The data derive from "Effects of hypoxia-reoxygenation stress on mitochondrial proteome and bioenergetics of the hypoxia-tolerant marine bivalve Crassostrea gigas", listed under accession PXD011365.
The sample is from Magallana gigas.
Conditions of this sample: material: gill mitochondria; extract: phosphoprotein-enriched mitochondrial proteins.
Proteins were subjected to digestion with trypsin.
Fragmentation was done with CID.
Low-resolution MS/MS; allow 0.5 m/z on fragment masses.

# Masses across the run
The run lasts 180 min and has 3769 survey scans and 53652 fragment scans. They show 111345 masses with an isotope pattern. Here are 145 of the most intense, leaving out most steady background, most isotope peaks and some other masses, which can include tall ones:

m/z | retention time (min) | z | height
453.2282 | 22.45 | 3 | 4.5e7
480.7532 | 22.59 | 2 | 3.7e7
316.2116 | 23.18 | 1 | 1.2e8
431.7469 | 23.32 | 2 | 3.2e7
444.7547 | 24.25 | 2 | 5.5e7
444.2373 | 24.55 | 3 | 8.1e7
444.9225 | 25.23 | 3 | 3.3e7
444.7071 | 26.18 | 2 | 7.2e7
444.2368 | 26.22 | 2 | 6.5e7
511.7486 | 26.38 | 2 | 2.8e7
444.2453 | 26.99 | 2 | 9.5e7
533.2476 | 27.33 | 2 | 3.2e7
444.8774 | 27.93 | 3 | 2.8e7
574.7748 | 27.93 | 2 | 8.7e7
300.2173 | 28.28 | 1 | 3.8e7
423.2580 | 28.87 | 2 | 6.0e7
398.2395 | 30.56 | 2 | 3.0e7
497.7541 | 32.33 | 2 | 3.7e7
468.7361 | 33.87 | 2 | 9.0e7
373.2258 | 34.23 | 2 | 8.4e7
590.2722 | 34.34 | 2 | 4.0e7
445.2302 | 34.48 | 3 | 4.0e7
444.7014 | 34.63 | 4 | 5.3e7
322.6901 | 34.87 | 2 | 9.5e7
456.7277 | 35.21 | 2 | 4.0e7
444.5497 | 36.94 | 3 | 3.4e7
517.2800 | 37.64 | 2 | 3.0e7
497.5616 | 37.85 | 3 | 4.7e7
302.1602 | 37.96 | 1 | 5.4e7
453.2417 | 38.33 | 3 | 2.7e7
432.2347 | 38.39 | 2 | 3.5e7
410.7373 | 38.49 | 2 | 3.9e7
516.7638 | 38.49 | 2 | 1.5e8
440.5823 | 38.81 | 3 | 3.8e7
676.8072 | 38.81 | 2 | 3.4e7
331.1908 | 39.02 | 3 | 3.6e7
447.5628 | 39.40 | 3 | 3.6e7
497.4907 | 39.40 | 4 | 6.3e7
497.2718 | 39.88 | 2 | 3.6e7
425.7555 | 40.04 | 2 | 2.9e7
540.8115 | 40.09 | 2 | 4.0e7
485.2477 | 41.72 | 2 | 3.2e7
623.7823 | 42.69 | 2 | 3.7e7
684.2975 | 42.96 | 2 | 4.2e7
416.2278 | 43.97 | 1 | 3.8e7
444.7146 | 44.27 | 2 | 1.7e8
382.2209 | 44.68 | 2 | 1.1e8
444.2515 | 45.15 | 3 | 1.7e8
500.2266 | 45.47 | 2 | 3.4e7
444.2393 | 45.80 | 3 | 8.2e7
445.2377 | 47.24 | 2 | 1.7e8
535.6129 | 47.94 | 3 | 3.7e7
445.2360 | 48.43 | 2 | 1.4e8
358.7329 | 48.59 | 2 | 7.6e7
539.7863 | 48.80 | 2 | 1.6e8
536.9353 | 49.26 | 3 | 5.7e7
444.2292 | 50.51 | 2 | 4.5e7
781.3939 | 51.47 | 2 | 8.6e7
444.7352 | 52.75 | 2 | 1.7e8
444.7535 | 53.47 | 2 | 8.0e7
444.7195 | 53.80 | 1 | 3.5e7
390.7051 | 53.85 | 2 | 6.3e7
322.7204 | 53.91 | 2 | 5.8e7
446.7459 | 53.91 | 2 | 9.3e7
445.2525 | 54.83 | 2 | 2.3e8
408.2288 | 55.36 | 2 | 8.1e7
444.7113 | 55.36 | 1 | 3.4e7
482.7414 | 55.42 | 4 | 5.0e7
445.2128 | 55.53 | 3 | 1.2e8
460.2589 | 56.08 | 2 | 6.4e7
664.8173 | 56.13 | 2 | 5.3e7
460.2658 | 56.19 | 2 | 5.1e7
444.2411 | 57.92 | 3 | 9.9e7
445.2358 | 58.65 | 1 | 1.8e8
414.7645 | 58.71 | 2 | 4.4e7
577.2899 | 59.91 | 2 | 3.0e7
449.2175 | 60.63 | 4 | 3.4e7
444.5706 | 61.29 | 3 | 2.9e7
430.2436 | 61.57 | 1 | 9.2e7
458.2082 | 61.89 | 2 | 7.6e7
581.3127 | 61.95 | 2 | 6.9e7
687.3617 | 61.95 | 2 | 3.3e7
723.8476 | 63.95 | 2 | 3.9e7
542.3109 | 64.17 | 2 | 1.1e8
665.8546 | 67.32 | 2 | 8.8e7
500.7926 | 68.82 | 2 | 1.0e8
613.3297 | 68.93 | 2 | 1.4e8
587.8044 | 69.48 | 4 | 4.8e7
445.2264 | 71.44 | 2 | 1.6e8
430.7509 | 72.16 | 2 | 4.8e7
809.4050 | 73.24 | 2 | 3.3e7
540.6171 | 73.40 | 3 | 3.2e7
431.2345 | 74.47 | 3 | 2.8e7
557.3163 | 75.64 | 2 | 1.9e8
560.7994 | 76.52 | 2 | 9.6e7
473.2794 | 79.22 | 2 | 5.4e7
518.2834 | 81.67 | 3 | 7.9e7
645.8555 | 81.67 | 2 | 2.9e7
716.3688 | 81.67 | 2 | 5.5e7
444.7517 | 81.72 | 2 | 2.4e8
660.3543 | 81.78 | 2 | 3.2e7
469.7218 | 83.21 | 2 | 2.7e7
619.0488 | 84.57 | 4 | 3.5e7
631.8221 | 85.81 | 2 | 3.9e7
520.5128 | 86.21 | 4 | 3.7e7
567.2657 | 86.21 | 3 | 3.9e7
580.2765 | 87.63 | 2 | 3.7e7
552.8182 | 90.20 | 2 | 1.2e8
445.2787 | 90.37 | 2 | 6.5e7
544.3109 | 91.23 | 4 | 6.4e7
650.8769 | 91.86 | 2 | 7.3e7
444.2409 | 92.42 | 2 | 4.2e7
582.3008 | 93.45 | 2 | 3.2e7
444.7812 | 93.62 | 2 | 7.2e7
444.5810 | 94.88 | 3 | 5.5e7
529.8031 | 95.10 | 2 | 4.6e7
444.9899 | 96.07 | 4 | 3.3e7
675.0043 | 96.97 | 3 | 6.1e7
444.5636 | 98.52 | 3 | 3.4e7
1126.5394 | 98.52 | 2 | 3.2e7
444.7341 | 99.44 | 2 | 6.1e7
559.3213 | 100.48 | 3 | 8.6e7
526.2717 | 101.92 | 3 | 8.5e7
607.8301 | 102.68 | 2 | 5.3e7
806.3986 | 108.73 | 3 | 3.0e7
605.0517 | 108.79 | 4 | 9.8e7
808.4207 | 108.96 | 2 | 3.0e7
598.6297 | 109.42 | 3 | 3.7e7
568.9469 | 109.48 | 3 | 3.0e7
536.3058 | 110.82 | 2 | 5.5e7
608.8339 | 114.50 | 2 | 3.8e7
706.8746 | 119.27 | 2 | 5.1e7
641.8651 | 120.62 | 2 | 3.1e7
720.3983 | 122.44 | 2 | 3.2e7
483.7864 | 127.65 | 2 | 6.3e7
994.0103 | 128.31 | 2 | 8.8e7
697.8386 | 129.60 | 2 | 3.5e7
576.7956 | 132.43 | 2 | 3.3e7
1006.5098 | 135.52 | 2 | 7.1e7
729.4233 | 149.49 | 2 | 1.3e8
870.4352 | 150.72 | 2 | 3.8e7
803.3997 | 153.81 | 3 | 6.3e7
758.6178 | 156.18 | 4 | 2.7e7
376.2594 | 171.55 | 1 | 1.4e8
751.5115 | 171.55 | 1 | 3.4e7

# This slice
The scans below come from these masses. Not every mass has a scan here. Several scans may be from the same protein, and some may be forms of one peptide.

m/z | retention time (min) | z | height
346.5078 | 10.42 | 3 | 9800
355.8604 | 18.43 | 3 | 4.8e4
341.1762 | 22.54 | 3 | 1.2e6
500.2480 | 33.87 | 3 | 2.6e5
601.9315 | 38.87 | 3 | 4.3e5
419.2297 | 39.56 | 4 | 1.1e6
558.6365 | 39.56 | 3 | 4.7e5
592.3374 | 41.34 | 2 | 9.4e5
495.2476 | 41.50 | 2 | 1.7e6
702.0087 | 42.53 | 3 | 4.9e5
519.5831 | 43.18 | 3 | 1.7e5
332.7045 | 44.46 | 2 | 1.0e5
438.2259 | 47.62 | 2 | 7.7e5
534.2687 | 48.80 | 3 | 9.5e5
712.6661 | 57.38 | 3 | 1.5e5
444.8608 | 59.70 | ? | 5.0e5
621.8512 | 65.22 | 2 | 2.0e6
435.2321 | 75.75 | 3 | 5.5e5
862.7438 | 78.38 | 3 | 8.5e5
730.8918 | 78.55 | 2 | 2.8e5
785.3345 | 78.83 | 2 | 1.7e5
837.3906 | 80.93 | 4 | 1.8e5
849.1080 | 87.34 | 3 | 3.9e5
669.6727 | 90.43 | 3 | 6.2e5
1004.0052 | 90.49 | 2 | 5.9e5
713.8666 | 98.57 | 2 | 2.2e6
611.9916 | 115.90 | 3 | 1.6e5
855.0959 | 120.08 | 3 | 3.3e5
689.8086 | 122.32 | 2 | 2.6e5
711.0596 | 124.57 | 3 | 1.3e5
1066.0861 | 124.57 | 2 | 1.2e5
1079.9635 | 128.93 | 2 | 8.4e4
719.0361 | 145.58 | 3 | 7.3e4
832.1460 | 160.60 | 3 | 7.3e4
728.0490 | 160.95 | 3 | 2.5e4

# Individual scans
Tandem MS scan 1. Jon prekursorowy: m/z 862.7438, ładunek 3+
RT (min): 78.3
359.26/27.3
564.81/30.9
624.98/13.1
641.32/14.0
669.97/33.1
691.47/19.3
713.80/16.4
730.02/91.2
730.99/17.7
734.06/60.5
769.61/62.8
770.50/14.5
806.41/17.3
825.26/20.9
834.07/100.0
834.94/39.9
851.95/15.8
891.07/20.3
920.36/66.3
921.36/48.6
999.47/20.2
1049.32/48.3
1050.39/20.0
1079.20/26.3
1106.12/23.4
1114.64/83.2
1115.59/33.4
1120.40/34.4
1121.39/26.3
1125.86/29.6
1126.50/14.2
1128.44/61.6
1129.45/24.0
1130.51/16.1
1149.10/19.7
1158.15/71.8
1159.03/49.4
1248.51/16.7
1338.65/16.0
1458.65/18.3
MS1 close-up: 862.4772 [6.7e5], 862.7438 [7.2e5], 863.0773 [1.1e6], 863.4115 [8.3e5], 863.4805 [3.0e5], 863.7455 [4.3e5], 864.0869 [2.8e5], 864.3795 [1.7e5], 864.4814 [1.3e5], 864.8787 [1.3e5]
Labelled peaks: 359.26 is y3, 564.81 is b10^2, 624.98 is y12^2, 669.97 is b12^2, 691.47 is y6, 730.02 is y14^2, 734.06 is b13^2, 769.61 is b14^2, 806.41 is y7, 834.07 is b15^2, 891.07 is b17^2, 920.36 is y9, 921.36 is y9+i, 999.47 is b9, 1049.32 is y10, 1050.39 is y10+i, 1079.20 is b20^2, 1114.64 is b21^2, 1120.40 is y11, 1121.39 is y11+i, 1128.44 is b10, 1129.45 is b10+i, 1149.10 is b22-18^2, 1158.15 is b22^2, 1248.51 is y12, 1338.65 is b12, 1458.65 is y14
Best candidate: GRPVVGC(cam)C(cam)IEPIQAEGGDNFASPR
Estimated confidence: strong, 90%

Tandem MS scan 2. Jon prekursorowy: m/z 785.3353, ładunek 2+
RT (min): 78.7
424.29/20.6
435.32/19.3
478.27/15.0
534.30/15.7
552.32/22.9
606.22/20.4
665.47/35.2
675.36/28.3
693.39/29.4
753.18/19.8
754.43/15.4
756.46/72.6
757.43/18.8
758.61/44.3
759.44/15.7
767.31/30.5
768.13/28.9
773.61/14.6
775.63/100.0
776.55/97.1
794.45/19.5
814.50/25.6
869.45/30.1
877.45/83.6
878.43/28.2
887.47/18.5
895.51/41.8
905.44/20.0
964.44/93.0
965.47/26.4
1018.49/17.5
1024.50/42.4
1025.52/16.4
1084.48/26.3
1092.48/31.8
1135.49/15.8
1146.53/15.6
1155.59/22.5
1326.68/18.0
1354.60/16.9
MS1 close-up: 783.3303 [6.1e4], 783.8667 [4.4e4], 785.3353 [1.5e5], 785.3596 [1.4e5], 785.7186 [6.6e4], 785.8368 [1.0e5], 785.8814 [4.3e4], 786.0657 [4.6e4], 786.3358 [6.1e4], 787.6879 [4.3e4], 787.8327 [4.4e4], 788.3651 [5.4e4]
Labelled peaks: 435.32 is y3, 478.27 is b4, 534.30 is y4, 606.22 is b5, 665.47 is y5, 675.36 is b6-18, 693.39 is b6, 877.45 is y7, 878.43 is y7+i, 887.47 is b8-18, 905.44 is b8, 964.44 is y8, 965.47 is y8+i, 1018.49 is b9-18, 1092.48 is y9, 1135.49 is b10, 1354.60 is y11
Best candidate: SQDFQSPDMVEMR
Estimated confidence: very strong, 99%

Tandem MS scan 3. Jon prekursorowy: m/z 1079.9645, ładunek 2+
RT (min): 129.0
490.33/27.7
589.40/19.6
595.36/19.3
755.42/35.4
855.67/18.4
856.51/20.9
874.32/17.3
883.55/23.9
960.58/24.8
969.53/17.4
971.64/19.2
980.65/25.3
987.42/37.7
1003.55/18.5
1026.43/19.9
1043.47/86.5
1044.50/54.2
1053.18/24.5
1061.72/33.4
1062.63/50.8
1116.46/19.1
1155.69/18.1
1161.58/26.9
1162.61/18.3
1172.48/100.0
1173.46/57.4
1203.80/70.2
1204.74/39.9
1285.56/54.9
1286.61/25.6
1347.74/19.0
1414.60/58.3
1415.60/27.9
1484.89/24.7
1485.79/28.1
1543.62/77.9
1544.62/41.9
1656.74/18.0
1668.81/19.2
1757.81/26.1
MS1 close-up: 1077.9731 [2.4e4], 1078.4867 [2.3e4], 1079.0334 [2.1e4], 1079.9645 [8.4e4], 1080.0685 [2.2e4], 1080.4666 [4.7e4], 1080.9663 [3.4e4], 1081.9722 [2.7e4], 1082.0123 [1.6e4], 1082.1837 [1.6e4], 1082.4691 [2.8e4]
Labelled peaks: 595.36 is y4, 755.42 is y5, 856.51 is b7-18, 874.32 is b7, 883.55 is y6, 969.53 is b8-18, 987.42 is b8 or y15^2, 1026.43 is y7-17, 1043.47 is y7, 1044.50 is y7+i, 1116.46 is b9, 1172.48 is y8, 1173.46 is y8+i, 1285.56 is y9, 1286.61 is y9+i, 1414.60 is y10, 1415.60 is y10+i, 1543.62 is y11, 1544.62 is y11+i, 1656.74 is y12, 1757.81 is y13
Best candidate: WSQTLEEIEC(cam)QC(cam)WFDK
Estimated confidence: very strong, 99%

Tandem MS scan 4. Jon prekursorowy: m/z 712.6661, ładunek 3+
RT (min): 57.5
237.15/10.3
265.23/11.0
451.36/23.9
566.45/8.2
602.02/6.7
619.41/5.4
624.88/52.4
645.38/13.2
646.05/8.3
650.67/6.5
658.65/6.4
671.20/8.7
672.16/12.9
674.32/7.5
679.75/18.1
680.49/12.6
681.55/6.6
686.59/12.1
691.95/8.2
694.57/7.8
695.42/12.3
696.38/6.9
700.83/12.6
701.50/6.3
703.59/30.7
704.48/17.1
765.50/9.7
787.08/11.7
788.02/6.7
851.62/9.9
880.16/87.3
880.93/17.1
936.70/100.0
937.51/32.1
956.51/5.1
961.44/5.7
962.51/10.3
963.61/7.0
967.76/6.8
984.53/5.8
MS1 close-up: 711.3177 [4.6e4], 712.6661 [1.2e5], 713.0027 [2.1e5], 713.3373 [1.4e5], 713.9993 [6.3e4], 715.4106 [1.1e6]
Labelled peaks: 237.15 is a2, 265.23 is b2, 566.45 is y10^2, 602.02 is y11^2, 624.88 is y17^3, 658.65 is y12^2, 674.32 is b6-18, 686.59 is b12^2, 765.50 is y7, 787.08 is y14^2, 851.62 is y15^2, 880.16 is y16^2, 936.70 is y17^2
Best candidate: TYLGEQEIAHTQSDSTAER
Estimated confidence: very strong, 99%

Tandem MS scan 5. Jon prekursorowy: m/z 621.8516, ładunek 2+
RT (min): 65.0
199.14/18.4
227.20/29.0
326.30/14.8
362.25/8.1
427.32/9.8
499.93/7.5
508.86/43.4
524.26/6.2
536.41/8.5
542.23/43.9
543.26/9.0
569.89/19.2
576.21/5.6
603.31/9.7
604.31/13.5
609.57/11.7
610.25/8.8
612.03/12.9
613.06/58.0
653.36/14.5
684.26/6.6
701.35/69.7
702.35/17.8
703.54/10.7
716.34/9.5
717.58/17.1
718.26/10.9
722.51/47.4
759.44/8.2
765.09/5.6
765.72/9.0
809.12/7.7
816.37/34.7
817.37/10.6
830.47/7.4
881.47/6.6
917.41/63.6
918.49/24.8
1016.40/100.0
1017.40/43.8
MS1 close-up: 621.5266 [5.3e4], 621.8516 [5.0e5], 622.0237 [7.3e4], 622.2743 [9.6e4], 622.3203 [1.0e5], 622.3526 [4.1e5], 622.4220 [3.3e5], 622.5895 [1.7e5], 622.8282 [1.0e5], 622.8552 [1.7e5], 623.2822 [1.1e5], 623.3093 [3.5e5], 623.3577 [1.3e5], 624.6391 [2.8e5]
Labelled peaks: 199.14 is a2, 227.20 is b2, 326.30 is b3, 362.25 is y3, 427.32 is b4, 499.93 is y9-18^2, 508.86 is y9^2, 524.26 is b5-18, 542.23 is b5, 543.26 is b5+i, 604.31 is y5, 613.06 is p-18^2, 684.26 is y6-17, 701.35 is y6, 702.35 is y6+i, 816.37 is y7, 817.37 is y7+i, 881.47 is b8, 917.41 is y8, 918.49 is y8+i, 1016.40 is y9, 1017.40 is y9+i
Best candidate: LIVTDPEINTK
Estimated confidence: very strong, 99%

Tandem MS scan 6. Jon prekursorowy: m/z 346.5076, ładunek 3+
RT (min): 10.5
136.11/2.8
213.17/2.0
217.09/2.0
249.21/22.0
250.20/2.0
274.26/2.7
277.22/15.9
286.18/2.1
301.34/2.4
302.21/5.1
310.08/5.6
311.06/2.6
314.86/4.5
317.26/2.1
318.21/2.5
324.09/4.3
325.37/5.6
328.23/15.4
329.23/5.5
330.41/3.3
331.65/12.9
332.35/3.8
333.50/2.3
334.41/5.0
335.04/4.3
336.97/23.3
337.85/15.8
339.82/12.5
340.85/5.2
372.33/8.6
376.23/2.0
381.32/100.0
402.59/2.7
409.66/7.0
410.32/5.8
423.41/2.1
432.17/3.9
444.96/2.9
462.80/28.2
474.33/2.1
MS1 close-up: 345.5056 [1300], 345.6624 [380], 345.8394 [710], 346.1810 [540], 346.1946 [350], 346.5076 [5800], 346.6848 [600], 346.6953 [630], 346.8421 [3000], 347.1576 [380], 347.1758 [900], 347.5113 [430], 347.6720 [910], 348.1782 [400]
Labelled peaks: 136.11 is immonium Y, 249.21 is a2, 277.22 is b2, 331.65 is y6^2, 372.33 is y7-18^2, 376.23 is b3, 381.32 is y7^2, 462.80 is y8^2
Best candidate: LYVGSM(ox)HSK
Estimated confidence: strong, 95%

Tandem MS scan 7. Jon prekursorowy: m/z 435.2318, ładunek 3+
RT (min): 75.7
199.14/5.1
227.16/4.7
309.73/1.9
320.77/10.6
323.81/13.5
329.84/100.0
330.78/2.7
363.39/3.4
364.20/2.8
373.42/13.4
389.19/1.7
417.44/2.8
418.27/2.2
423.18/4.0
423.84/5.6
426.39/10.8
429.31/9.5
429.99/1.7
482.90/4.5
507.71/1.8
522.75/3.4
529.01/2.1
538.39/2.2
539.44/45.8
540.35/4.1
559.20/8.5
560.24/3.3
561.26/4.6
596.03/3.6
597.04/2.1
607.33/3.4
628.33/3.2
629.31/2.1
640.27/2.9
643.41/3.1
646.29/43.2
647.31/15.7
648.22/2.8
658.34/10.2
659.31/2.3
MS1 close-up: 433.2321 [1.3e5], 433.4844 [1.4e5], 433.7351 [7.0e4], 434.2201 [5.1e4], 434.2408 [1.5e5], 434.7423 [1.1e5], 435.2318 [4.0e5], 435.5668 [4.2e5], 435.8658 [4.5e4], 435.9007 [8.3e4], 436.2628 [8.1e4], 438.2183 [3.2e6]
Labelled peaks: 320.77 is b6-18^2, 323.81 is y5^2, 329.84 is b6^2, 373.42 is y6^2 or b7^2, 559.20 is y4 or b5, 646.29 is y5, 647.31 is y5+i, 658.34 is b6, 659.31 is b6+i
Best candidate: SLENDVSLWLK
Estimated confidence: weak, 40%
Other candidates: another sequence or form, weak, 60%

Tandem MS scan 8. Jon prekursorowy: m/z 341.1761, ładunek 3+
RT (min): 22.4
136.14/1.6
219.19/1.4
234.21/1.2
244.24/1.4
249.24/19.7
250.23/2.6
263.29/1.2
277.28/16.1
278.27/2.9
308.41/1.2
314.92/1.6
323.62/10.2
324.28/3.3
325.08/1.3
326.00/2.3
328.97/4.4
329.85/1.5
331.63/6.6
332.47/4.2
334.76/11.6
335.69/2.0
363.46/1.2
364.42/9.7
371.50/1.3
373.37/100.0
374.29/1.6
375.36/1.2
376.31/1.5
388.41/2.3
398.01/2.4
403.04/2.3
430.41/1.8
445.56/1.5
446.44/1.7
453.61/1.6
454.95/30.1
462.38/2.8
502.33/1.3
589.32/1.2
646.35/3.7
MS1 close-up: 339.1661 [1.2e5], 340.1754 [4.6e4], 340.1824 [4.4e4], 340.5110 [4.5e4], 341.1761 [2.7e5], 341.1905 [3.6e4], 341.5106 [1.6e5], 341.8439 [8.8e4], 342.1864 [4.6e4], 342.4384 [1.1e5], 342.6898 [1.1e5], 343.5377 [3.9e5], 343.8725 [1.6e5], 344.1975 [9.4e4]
Relative to scan 6, the neutral mass is about 15.99 Da lighter. Shared peaks include that scan's b2. Shifted by that mass, divided by the ion's charge: scan 6's y6^2 to 323.62, y7^2 to 373.37, y8^2 to 454.95.
Labelled peaks: 249.24 is a2 or y7^3, 277.28 is b2, 323.62 is y6^2, 364.42 is y7-18^2, 373.37 is y7^2, 454.95 is y8^2, 646.35 is y6
Best candidate: LYVGSMHSK
Estimated confidence: very strong, 99%

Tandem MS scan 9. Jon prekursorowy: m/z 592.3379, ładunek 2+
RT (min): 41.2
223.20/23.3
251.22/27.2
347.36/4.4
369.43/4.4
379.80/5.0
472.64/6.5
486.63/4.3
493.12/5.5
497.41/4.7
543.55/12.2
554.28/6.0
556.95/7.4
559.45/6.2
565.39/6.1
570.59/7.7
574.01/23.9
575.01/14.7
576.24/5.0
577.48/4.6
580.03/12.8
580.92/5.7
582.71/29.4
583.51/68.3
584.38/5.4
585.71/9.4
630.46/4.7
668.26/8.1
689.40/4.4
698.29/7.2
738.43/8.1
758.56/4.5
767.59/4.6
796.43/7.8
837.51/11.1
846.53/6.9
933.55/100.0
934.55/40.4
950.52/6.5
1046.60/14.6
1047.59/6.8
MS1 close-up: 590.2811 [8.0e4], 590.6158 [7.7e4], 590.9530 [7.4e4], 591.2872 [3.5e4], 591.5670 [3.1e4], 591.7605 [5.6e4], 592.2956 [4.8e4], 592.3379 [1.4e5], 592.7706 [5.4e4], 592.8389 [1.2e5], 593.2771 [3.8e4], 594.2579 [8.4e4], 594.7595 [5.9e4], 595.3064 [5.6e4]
Labelled peaks: 223.20 is a2, 251.22 is b2, 347.36 is y3, 554.28 is b5, 559.45 is y5, 583.51 is p-18^2, 630.46 is y6, 738.43 is b7, 837.51 is b8, 846.53 is y8, 933.55 is y9, 934.55 is y9+i, 950.52 is b9, 1046.60 is y10, 1047.59 is y10+i
Best candidate: HISSEAIVLSK
Estimated confidence: very strong, 99%

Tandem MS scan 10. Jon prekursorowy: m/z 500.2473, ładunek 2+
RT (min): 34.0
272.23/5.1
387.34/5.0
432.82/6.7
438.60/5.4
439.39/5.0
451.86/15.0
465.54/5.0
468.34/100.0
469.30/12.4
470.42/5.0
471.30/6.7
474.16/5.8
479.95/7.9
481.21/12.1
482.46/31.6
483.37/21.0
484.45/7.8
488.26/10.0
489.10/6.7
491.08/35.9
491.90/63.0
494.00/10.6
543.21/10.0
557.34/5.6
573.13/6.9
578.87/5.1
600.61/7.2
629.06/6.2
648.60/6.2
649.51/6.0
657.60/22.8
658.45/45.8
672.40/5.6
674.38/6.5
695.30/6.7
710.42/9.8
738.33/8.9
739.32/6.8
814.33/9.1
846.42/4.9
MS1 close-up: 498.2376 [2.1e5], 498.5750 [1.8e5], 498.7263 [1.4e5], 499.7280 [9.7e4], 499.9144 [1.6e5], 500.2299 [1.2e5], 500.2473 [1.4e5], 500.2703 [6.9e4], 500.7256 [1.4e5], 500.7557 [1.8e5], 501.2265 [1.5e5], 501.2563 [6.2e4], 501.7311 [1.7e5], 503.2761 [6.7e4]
Labelled peaks: none
Best candidate: none found

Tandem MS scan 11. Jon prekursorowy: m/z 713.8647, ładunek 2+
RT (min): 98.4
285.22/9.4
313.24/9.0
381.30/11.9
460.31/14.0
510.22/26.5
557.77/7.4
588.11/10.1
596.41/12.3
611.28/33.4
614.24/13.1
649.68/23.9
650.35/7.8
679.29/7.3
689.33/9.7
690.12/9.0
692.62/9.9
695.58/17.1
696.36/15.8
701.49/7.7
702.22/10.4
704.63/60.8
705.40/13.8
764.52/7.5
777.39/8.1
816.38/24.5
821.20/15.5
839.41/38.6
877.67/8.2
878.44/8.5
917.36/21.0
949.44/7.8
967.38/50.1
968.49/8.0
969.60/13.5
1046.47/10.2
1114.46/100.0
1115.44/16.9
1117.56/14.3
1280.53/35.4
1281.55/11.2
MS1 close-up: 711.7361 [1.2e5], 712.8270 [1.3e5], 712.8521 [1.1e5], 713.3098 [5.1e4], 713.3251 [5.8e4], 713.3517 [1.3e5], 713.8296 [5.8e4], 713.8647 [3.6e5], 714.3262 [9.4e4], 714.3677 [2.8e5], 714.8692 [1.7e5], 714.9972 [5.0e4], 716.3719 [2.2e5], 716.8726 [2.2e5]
Labelled peaks: 285.22 is a4, 313.24 is b4, 381.30 is y3, 460.31 is b5, 510.22 is y4, 557.77 is y9^2, 611.28 is y5, 614.24 is y10^2, 689.33 is a7, 704.63 is p-18^2, 816.38 is b8, 839.41 is y7, 917.36 is b9, 949.44 is y8-18, 967.38 is y8, 968.49 is y8+i, 1046.47 is b10, 1114.46 is y9, 1115.44 is y9+i, 1117.56 is b11, 1280.53 is b12
Best candidate: GAAIFQEVTEAYK
Estimated confidence: very strong, 99%

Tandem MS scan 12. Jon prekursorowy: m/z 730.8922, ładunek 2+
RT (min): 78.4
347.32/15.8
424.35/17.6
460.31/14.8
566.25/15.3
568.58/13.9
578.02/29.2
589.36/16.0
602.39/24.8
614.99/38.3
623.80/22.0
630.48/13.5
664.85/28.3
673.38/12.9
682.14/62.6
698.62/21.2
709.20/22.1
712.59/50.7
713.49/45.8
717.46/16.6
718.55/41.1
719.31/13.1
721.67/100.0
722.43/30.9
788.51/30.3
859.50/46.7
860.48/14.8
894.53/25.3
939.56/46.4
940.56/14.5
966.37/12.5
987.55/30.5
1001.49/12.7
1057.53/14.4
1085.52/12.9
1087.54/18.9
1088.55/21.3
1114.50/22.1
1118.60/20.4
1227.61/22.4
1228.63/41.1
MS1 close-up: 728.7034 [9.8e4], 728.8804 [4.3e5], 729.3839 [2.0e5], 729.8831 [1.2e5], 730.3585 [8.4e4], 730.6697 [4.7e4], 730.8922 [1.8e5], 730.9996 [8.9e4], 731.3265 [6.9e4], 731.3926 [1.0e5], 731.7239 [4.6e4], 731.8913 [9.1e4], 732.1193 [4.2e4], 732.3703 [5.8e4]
Labelled peaks: 347.32 is y3, 460.31 is y4, 589.36 is y5, 602.39 is b5, 623.80 is y11^2, 673.38 is b6, 717.46 is y6, 721.67 is p-18^2, 788.51 is y7, 859.50 is y8, 860.48 is y8+i, 987.55 is y9, 1001.49 is b9, 1114.50 is b10, 1118.60 is y10, 1227.61 is b11
Best candidate: LTQMQAAQEIISK
Estimated confidence: very strong, 99%

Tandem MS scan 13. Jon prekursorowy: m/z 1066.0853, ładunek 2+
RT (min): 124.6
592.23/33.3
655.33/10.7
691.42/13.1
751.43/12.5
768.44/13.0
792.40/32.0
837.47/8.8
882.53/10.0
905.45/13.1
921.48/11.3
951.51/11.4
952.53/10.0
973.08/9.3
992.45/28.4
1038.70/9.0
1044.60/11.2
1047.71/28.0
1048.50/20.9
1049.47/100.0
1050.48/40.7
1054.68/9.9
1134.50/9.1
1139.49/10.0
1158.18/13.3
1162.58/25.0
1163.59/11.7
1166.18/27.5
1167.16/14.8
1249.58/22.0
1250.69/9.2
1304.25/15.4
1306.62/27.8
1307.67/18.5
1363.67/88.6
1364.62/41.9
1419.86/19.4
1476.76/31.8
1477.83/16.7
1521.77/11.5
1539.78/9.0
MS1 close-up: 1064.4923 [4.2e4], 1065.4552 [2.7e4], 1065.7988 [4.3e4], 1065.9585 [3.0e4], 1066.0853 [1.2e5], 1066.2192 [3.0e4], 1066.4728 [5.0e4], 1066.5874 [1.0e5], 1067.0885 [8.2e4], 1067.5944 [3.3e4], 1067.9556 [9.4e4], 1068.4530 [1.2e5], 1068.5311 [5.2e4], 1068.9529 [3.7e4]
Labelled peaks: 592.23 is y6, 655.33 is b6, 691.42 is y7, 751.43 is b7-17, 768.44 is b7, 792.40 is y8, 882.53 is b9, 905.45 is y9, 951.51 is b10-18, 992.45 is y10, 1049.47 is y11, 1050.48 is y11+i, 1139.49 is b12, 1162.58 is y12, 1163.59 is y12+i, 1249.58 is y13, 1250.69 is y13+i, 1306.62 is y14, 1307.67 is y14+i, 1363.67 is y15, 1364.62 is y15+i, 1476.76 is y16, 1477.83 is y16+i, 1521.77 is b16-18, 1539.78 is b16
Best candidate: VQVTNLLGGSIGSLTVTADSAK
Estimated confidence: very strong, 99%

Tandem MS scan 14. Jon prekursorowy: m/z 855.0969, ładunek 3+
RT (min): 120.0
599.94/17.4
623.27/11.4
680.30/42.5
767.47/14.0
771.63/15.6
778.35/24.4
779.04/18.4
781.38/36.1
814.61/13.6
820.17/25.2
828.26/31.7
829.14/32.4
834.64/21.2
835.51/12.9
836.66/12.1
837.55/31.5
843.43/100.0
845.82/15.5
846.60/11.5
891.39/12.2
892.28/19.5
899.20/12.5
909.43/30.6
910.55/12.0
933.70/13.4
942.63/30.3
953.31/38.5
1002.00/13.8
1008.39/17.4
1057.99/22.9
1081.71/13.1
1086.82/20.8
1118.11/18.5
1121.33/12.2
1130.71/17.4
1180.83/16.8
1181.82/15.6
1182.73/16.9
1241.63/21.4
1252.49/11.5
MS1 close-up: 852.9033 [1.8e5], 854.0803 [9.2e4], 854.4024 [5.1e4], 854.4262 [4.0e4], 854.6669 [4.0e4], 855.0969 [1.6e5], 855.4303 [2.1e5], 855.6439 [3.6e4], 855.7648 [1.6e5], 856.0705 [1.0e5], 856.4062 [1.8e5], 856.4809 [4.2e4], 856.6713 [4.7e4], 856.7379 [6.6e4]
Labelled peaks: 599.94 is b10^2, 623.27 is y6, 680.30 is y7, 778.35 is b13^2, 781.38 is y8, 828.26 is b14^2, 845.82 is y16^2, 891.39 is y9-18, 909.43 is y9, 910.55 is y9+i, 933.70 is b16-18^2, 942.63 is b16^2, 1008.39 is y10, 1057.99 is b18^2, 1081.71 is y20^2, 1086.82 is b19^2, 1180.83 is b21^2, 1252.49 is y12
Best candidate: IC(cam)KENEVVLLIDEVQTGC(pam)GSTGK
Estimated confidence: strong, 85%
Other candidates: another sequence or form, very weak, 15%

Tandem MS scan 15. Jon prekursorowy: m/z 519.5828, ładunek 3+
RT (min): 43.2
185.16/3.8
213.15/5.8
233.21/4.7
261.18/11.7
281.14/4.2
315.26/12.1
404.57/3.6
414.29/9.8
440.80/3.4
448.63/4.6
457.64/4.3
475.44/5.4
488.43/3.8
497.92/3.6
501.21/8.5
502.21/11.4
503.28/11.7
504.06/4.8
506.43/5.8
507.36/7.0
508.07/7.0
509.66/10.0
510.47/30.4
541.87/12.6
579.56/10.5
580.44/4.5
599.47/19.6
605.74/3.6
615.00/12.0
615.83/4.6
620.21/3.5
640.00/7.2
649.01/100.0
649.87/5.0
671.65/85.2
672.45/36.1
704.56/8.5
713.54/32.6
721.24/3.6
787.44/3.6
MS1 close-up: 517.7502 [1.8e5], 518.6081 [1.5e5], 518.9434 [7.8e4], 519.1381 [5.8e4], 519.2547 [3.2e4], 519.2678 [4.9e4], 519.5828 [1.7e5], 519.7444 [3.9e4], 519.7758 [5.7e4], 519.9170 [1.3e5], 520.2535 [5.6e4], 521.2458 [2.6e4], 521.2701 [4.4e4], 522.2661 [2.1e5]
Labelled peaks: 233.21 is a2, 261.18 is b2, 541.87 is y11^2, 599.47 is y12^2, 649.01 is y13^2, 704.56 is y14-18^2, 713.54 is y14^2
Best candidate: MEVDGGTAVNHEGIK
Estimated confidence: strong, 90%

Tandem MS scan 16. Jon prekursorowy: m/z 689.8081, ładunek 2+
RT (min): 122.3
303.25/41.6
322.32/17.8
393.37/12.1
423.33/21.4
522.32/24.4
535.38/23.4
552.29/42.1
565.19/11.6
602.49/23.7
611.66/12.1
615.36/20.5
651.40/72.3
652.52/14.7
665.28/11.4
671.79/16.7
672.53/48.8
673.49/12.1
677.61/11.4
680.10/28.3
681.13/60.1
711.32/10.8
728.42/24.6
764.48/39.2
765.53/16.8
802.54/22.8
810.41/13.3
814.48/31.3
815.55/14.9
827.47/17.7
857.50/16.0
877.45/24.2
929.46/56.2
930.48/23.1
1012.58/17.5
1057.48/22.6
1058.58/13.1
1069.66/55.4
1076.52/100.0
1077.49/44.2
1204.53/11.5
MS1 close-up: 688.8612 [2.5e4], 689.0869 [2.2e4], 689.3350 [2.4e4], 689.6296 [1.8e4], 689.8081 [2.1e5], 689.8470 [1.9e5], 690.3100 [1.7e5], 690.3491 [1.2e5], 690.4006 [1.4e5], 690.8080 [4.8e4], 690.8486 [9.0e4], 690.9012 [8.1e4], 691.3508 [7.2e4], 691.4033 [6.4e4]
Labelled peaks: 303.25 is b3, 423.33 is y3, 535.38 is y4-17, 552.29 is y4, 565.19 is b5, 651.40 is y5, 652.52 is y5+i, 681.13 is p-18^2, 711.32 is b6-17, 728.42 is b6, 810.41 is b7-17, 814.48 is y6, 815.55 is y6+i, 827.47 is b7, 929.46 is y7, 930.48 is y7+i, 1076.52 is y8, 1077.49 is y8+i, 1204.53 is b10
Best candidate: NGMFDYVEFTR
Estimated confidence: very strong, 99%

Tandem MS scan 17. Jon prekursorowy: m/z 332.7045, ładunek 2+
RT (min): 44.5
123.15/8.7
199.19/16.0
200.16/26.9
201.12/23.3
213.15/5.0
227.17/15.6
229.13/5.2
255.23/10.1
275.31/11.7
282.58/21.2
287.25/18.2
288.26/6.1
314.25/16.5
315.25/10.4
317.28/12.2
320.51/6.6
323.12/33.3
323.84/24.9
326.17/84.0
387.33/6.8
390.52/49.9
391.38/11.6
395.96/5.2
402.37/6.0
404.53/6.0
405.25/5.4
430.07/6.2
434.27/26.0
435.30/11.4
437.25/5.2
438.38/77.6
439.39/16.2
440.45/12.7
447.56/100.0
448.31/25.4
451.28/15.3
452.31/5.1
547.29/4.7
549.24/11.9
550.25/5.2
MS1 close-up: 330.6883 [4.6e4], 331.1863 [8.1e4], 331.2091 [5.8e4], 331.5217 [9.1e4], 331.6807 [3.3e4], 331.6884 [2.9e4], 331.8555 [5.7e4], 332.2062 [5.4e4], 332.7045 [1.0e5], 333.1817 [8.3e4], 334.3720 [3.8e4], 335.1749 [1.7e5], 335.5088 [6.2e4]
Labelled peaks: none
Best candidate: unknown

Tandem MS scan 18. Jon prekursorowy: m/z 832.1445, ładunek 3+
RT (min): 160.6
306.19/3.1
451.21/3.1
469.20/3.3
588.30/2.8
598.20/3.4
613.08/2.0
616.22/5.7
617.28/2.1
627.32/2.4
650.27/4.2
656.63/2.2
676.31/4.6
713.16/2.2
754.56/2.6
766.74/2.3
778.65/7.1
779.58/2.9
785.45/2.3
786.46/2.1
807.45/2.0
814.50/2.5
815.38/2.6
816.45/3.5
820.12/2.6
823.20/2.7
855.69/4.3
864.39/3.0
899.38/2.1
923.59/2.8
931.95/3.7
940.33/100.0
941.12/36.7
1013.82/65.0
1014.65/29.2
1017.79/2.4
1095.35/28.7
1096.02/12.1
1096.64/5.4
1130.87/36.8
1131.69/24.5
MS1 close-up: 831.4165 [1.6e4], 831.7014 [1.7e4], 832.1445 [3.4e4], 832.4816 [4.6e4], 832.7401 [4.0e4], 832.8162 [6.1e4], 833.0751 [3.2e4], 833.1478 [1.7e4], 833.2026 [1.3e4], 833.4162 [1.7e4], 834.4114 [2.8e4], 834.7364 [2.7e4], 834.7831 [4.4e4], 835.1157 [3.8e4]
Labelled peaks: 306.19 is b3, 451.21 is b4-18, 469.20 is b4, 598.20 is b5-18, 613.08 is y11^2, 616.22 is b5, 617.28 is b5+i, 656.63 is y12^2, 778.65 is y14^2, 785.45 is y7, 855.69 is b15^2, 923.59 is y8-18, 940.33 is y17^2, 1013.82 is y18^2, 1095.35 is y19^2, 1130.87 is y20^2
Best candidate: SFAYFPLLMLSAVIRPVTLTVR
Estimated confidence: strong, 90%

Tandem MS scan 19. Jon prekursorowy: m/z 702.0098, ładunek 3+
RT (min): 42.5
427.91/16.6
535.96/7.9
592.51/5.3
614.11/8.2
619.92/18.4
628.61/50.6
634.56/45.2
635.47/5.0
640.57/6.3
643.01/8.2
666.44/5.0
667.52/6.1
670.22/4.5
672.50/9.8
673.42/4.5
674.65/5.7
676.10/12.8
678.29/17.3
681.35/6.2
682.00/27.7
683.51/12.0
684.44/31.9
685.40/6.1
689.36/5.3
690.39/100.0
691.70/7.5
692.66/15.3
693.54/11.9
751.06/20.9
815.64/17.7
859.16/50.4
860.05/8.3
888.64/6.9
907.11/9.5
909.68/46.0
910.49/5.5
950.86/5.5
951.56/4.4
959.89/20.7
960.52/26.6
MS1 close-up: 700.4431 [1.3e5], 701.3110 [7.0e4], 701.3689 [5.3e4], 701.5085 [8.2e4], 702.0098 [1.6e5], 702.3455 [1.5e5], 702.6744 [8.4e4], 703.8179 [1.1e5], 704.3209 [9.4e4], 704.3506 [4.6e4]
Labelled peaks: 427.91 is y7^2, 535.96 is y9^2, 592.51 is y10^2, 643.01 is y11^2, 751.06 is y13^2, 815.64 is y14^2, 859.16 is y15^2, 907.11 is b17-18^2, 909.68 is y16^2, 959.89 is y17^2
Best candidate: ANTTSESETLSEPPRTEVR
Estimated confidence: very strong, 99%

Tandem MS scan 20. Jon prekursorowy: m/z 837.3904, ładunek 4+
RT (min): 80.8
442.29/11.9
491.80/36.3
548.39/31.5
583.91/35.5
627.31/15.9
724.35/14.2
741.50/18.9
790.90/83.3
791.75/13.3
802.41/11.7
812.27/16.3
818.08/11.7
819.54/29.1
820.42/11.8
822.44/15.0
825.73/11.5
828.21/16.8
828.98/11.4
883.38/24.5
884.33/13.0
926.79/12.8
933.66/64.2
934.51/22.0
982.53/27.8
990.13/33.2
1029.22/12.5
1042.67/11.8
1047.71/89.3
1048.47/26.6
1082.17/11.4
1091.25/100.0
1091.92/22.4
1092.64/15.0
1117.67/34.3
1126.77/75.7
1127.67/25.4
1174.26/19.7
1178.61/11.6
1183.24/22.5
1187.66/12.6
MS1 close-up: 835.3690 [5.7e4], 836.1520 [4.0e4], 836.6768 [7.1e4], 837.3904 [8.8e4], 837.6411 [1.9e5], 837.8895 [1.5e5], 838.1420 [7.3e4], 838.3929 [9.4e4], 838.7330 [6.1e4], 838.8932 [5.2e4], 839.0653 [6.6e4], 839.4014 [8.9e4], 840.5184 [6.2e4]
Labelled peaks: 442.29 is b9^2, 491.80 is b10^2, 548.39 is b11^2, 583.91 is b12^2, 724.35 is b7-17, 812.27 is b8, 828.21 is b24^3, 883.38 is b9, 884.33 is b9+i, 933.66 is y18^2 or b19^2, 982.53 is b10, 990.13 is y19^2, 1047.71 is y20^2, 1082.17 is y21-18^2, 1091.25 is y21^2, 1126.77 is y22^2, 1174.26 is y23-18^2, 1183.24 is y23^2
Best candidate: HSGDTDQAAVLASDIPVTSTKEEEDSGSTGVDK
Estimated confidence: strong, 90%

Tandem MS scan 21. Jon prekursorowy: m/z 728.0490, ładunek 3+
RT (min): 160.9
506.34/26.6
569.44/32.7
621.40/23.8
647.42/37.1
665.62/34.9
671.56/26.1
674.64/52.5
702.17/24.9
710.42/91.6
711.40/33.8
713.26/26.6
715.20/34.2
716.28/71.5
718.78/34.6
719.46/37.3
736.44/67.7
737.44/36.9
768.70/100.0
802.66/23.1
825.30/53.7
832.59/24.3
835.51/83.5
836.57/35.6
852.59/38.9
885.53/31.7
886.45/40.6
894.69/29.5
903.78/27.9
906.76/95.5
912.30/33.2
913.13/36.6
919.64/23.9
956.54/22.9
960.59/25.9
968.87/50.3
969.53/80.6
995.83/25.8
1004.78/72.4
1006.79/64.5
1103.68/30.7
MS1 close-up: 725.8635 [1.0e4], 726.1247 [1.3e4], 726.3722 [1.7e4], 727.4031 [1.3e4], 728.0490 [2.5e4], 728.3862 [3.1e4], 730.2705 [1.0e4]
Labelled peaks: 506.34 is y4, 621.40 is y5, 647.42 is b6, 674.64 is b12^2, 736.44 is y6, 737.44 is y6+i, 768.70 is y13^2, 825.30 is y14^2, 835.51 is y7, 836.57 is y7+i, 903.78 is b16-18^2, 906.76 is y15^2, 995.83 is b18-18^2, 1004.78 is b18^2, 1006.79 is y17^2
Best candidate: AVTVYLPFVEEVVDDFIAR
Estimated confidence: very strong, 99%

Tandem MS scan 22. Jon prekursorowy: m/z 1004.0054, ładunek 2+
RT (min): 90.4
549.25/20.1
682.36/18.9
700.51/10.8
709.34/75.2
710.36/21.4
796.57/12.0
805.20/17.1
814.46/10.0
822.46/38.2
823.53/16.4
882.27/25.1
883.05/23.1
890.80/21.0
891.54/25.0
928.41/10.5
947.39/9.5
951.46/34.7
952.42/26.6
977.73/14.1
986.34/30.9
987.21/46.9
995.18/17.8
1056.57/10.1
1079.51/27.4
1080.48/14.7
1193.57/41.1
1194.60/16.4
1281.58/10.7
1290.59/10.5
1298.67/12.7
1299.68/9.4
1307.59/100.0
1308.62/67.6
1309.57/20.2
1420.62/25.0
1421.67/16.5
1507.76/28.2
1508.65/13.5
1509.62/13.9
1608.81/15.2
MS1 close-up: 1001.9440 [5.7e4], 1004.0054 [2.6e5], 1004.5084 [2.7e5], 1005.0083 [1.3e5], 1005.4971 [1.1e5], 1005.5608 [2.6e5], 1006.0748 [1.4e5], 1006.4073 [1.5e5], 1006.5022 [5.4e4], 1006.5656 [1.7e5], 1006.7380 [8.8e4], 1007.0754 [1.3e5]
Labelled peaks: 549.25 is y5, 682.36 is b7-18, 700.51 is b7, 709.34 is y6, 710.36 is y6+i, 814.46 is b8, 822.46 is y7, 823.53 is y7+i, 928.41 is b9, 947.39 is y17^2, 951.46 is y8, 952.42 is y8+i, 995.18 is p-18^2, 1056.57 is b10, 1079.51 is y9, 1080.48 is y9+i, 1193.57 is y10, 1194.60 is y10+i, 1281.58 is b12-17, 1290.59 is y11-17, 1298.67 is b12, 1299.68 is b12+i, 1307.59 is y11, 1308.62 is y11+i, 1420.62 is y12, 1421.67 is y12+i, 1507.76 is y13, 1508.65 is y13+i, 1608.81 is y14
Best candidate: LLGDTSINNQEIC(cam)STITK
Estimated confidence: very strong, 99%

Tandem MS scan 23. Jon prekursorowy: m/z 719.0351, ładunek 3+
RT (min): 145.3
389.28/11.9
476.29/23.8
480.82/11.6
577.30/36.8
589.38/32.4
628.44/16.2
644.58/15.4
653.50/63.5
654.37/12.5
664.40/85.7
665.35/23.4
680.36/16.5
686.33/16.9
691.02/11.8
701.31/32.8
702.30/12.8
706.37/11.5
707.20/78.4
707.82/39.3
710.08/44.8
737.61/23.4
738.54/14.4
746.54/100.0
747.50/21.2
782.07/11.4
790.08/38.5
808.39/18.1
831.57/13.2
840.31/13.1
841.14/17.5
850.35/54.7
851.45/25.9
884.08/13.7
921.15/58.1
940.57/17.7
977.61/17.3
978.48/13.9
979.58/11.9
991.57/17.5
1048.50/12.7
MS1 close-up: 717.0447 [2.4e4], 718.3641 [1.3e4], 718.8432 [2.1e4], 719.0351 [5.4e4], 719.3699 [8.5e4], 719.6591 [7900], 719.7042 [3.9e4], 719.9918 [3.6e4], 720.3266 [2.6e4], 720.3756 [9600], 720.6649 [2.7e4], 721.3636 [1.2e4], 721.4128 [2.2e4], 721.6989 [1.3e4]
Labelled peaks: 389.28 is y3, 476.29 is y4, 577.30 is y5, 589.38 is b10^2, 653.50 is b11^2, 664.40 is y6, 665.35 is y6+i, 746.54 is b12^2, 790.08 is b13^2, 831.57 is b14-18^2, 840.31 is b14^2, 850.35 is y7, 851.45 is y7+i, 884.08 is b15^2, 921.15 is y15^2, 940.57 is b16^2, 977.61 is y16^2, 1048.50 is b9
Best candidate: SNLPLHSLWEQWSTSLTR
Estimated confidence: very strong, 99%

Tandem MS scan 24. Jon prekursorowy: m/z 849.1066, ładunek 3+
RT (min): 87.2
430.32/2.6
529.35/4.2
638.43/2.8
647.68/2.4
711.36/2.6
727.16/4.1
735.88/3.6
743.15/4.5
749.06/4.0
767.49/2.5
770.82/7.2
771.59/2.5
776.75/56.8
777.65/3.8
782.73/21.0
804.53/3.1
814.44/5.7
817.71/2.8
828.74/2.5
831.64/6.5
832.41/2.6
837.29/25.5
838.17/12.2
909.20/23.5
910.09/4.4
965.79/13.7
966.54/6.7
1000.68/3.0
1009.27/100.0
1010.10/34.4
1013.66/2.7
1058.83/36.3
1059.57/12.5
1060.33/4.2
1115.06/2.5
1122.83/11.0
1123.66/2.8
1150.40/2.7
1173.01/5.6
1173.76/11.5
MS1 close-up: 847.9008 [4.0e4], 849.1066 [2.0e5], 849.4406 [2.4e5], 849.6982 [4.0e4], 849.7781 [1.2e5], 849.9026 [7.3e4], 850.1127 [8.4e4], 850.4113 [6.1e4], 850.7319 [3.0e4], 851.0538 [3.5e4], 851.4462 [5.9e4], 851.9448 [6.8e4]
Labelled peaks: 430.32 is b4, 529.35 is b5, 711.36 is b7-18, 782.73 is y22^3, 909.20 is y17^2, 965.79 is y18^2, 1009.27 is y19^2, 1058.83 is y20^2, 1059.57 is y10-17, 1115.06 is b21^2, 1122.83 is y21^2, 1173.01 is y22^2
Best candidate: VTTQVSIENVEIGVADKDQTTAAR
Estimated confidence: strong, 90%

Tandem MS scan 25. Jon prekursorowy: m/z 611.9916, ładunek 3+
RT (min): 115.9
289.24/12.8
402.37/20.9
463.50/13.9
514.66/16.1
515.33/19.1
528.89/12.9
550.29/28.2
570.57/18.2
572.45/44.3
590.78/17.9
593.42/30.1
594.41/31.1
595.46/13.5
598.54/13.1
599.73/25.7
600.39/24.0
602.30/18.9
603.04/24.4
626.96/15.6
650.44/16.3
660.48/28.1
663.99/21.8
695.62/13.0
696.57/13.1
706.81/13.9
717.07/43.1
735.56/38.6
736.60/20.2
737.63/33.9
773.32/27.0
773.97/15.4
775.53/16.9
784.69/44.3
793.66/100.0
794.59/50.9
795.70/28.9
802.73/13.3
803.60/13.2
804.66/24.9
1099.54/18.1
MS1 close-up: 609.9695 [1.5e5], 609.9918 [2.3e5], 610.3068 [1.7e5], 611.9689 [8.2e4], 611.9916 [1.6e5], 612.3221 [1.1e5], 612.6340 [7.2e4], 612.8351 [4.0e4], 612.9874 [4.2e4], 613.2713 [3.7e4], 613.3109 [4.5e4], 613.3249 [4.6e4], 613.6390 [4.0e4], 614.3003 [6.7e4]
Labelled peaks: 289.24 is y2, 402.37 is y3, 515.33 is y4, 550.29 is b11^2 or b5-17, 572.45 is y5, 650.44 is b6-18, 660.48 is b13^2, 717.07 is b14^2, 735.56 is y6, 736.60 is y6+i, 804.66 is y15^2, 1099.54 is b11
Best candidate: ILNEPTASAMAYGLLNR
Estimated confidence: strong, 90%

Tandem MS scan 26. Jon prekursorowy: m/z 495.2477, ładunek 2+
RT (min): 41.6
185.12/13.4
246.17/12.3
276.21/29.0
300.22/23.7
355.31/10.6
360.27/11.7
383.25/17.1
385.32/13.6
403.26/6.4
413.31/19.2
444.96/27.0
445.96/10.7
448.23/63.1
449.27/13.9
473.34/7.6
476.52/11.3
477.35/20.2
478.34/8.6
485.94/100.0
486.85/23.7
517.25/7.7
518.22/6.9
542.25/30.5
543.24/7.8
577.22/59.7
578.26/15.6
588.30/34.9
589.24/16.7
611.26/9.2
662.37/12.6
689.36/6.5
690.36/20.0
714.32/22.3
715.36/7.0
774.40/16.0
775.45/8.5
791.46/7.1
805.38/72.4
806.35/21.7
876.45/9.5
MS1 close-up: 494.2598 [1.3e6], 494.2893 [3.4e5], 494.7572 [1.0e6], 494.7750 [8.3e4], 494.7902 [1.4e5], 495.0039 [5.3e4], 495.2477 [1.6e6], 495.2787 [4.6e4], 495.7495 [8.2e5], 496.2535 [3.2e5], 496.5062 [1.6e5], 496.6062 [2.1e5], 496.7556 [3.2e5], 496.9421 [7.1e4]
Labelled peaks: 185.12 is b2, 276.21 is y2, 300.22 is b3, 403.26 is y7^2, 413.31 is b4, 448.23 is y4, 449.27 is y4+i, 485.94 is p-18^2, 542.25 is b5, 543.24 is b5+i, 577.22 is y5, 578.26 is y5+i, 690.36 is y6, 714.32 is b7, 715.36 is b7+i, 805.38 is y7, 806.35 is y7+i, 876.45 is y8
Best candidate: LADLEGDTR
Estimated confidence: very strong, 99%

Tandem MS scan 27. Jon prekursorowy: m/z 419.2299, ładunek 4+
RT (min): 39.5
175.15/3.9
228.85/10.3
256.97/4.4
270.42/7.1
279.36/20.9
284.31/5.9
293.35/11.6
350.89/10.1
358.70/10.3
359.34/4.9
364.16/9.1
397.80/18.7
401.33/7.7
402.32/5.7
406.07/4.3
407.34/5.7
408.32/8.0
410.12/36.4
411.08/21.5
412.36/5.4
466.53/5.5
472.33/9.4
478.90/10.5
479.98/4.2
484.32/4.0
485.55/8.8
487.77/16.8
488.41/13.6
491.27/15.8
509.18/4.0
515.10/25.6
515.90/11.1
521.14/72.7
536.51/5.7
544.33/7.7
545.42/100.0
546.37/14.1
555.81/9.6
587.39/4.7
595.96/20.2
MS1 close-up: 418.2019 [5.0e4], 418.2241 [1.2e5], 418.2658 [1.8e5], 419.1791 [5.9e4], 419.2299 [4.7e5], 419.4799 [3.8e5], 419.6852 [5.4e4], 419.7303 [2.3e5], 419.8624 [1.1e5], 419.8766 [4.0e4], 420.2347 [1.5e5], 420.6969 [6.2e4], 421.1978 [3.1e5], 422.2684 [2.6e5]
Labelled peaks: 293.35 is b5^2, 350.89 is b6^2, 358.70 is y6^2, 364.16 is y9^3, 397.80 is y10^3, 484.32 is b4, 487.77 is y8^2, 521.14 is y13^3, 545.42 is y9^2, 595.96 is y10^2
Best candidate: IKEITDEEAEKIQK
Estimated confidence: very strong, 99%

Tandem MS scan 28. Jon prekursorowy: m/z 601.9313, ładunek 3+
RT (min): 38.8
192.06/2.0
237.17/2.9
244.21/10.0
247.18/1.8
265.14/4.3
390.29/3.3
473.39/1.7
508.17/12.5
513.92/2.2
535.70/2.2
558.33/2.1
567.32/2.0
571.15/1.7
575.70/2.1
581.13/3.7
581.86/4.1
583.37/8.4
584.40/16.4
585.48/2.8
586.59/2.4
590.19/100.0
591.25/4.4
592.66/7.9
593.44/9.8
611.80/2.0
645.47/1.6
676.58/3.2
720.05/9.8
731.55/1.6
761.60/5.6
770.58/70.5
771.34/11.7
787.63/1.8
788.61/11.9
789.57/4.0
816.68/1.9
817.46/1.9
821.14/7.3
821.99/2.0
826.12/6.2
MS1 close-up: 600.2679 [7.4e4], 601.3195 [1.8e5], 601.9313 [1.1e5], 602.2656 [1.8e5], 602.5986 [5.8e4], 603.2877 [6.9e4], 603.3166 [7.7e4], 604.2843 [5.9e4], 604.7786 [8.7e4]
Labelled peaks: 237.17 is a2, 265.14 is b2, 508.17 is y14-18^3, 558.33 is y6, 611.80 is y11^2, 676.58 is y12^2, 720.05 is y13^2, 770.58 is y14^2
Best candidate: YTTSEYNHYSEPGGAK
Estimated confidence: strong, 95%

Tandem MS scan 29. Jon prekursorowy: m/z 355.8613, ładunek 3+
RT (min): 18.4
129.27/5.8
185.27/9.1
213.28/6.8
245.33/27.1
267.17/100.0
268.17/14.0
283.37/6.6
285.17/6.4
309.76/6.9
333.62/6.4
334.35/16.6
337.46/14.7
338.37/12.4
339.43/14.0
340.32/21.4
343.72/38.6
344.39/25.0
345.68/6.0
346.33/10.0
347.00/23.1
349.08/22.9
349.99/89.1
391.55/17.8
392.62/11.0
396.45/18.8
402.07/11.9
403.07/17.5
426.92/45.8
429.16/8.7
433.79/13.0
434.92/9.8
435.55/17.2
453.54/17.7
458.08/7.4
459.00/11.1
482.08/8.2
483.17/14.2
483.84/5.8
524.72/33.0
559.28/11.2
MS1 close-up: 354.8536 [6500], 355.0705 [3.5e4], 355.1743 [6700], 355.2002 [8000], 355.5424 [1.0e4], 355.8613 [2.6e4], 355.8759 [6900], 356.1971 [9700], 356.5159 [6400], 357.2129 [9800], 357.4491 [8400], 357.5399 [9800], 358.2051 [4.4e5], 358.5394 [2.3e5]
Labelled peaks: none
Best candidate: unknown

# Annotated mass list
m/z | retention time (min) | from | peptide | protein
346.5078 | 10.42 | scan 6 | LYVGSM(ox)HSK | ATPase subunit 6 (Q9T7K7)
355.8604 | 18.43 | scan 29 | not assigned | -
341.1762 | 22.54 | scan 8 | LYVGSMHSK | ATPase subunit 6 (Q9T7K7)
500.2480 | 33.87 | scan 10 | not assigned | -
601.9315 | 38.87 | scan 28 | YTTSEYNHYSEPGGAK | Uncharacterized protein (K1Q005)
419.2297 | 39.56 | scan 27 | IKEITDEEAEKIQK | Nuclear migration protein nudC (A0A8W8JP01)
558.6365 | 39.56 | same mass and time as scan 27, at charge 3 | IKEITDEEAEKIQK | Nuclear migration protein nudC (A0A8W8JP01)
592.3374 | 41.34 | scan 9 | HISSEAIVLSK | Dolichyl-diphosphooligosaccharide--protein glycosyltransferase subunit 2 (K1QHM2)
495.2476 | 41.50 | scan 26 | LADLEGDTR | Nuclear migration protein nudC (A0A8W8JP01)
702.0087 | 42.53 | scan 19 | ANTTSESETLSEPPRTEVR | PIPK domain-containing protein (A0A8W8P2D9)
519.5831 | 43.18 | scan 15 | MEVDGGTAVNHEGIK | 26S proteasome regulatory subunit 8 (A0A8W8M937)
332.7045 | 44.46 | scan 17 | not assigned | -
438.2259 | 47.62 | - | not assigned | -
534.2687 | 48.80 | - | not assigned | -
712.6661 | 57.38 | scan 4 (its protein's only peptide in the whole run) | TYLGEQEIAHTQSDSTAER | Mab-21-like HhH/H2TH-like domain-containing protein (K1QKZ9) (rests on one peptide)
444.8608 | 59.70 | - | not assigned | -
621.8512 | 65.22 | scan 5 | LIVTDPEINTK | Nuclear migration protein nudC (A0A8W8JP01)
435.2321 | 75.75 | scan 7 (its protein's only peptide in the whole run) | SLENDVSLWLK (only a guess) | Sterile alpha motif domain-containing protein 9 (K1PJN3), if the peptide is right (rests on one peptide)
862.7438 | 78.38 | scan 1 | GRPVVGC(cam)C(cam)IEPIQAEGGDNFASPR | (S)-3-amino-2-methylpropionate transaminase (K1QXS3)
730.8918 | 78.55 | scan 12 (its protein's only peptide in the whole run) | LTQMQAAQEIISK | Rho GTPase-activating protein 39 (K1PZ72) (rests on one peptide)
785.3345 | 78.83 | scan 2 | SQDFQSPDMVEMR | Uncharacterized protein (K1Q005)
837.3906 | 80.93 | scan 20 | HSGDTDQAAVLASDIPVTSTKEEEDSGSTGVDK | PIPK domain-containing protein (A0A8W8P2D9)
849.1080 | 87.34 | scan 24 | VTTQVSIENVEIGVADKDQTTAAR | Dolichyl-diphosphooligosaccharide--protein glycosyltransferase subunit 2 (K1QHM2)
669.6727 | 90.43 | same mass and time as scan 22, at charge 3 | LLGDTSINNQEIC(cam)STITK | Dolichyl-diphosphooligosaccharide--protein glycosyltransferase subunit 2 (K1QHM2)
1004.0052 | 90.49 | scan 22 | LLGDTSINNQEIC(cam)STITK | Dolichyl-diphosphooligosaccharide--protein glycosyltransferase subunit 2 (K1QHM2)
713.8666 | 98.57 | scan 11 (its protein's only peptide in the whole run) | GAAIFQEVTEAYK | J domain-containing protein (A0A8W8K1M0) (rests on one peptide)
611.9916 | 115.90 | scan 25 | ILNEPTASAMAYGLLNR | 78 kDa glucose-regulated protein (K1S3J4)
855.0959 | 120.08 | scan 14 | IC(cam)KENEVVLLIDEVQTGC(pam)GSTGK | (S)-3-amino-2-methylpropionate transaminase (K1QXS3)
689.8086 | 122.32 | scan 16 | NGMFDYVEFTR | EF-hand domain-containing protein (A0A8W8IPT9)
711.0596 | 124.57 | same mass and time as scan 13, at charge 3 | VQVTNLLGGSIGSLTVTADSAK | Dolichyl-diphosphooligosaccharide--protein glycosyltransferase subunit 2 (K1QHM2)
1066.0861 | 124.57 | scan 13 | VQVTNLLGGSIGSLTVTADSAK | Dolichyl-diphosphooligosaccharide--protein glycosyltransferase subunit 2 (K1QHM2)
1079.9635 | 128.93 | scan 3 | WSQTLEEIEC(cam)QC(cam)WFDK | Nuclear migration protein nudC (A0A8W8JP01)
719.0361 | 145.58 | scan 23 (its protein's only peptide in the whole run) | SNLPLHSLWEQWSTSLTR | Uncharacterized protein (K1QA08) (rests on one peptide)
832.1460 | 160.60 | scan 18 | SFAYFPLLMLSAVIRPVTLTVR | ATPase subunit 6 (Q9T7K7)
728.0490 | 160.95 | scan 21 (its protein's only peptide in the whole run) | AVTVYLPFVEEVVDDFIAR | Putative cytochrome P450 CYP44 (K1QHV0) (rests on one peptide)

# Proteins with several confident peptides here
- Scans 1 and 14: 2 peptides of (S)-3-amino-2-methylpropionate transaminase (CGI_10025808, K1QXS3, Magallana gigas). These scans cover residues 226-249 and 257-279 of its 443 residues.
- Scans 2 and 28: 2 peptides of Uncharacterized protein (CGI_10003154, K1Q005, Magallana gigas). These scans cover residues 13-25 and 151-166 of its 476 residues.
- Scans 3, 5, 26 and 27: 4 peptides of Nuclear migration protein nudC (A0A8W8JP01, Magallana gigas). These scans cover residues 110-123, 181-196, 264-274 and 283-291 of its 338 residues.
- Scans 6, 8 and 18: 2 peptides of ATPase subunit 6 (Q9T7K7, Magallana gigas). These scans cover residues 46-54 and 132-153 of its 230 residues.
- Scans 9, 13, 22 and 24: 4 peptides of Dolichyl-diphosphooligosaccharide--protein glycosyltransferase subunit 2 (CGI_10009177, K1QHM2, Magallana gigas). These scans cover residues 60-77, 316-348 and 429-452 of its 706 residues.
- Scans 19 and 20: 2 peptides of PIPK domain-containing protein (A0A8W8P2D9, Magallana gigas). These scans cover residues 512-530 and 725-757 of its 964 residues.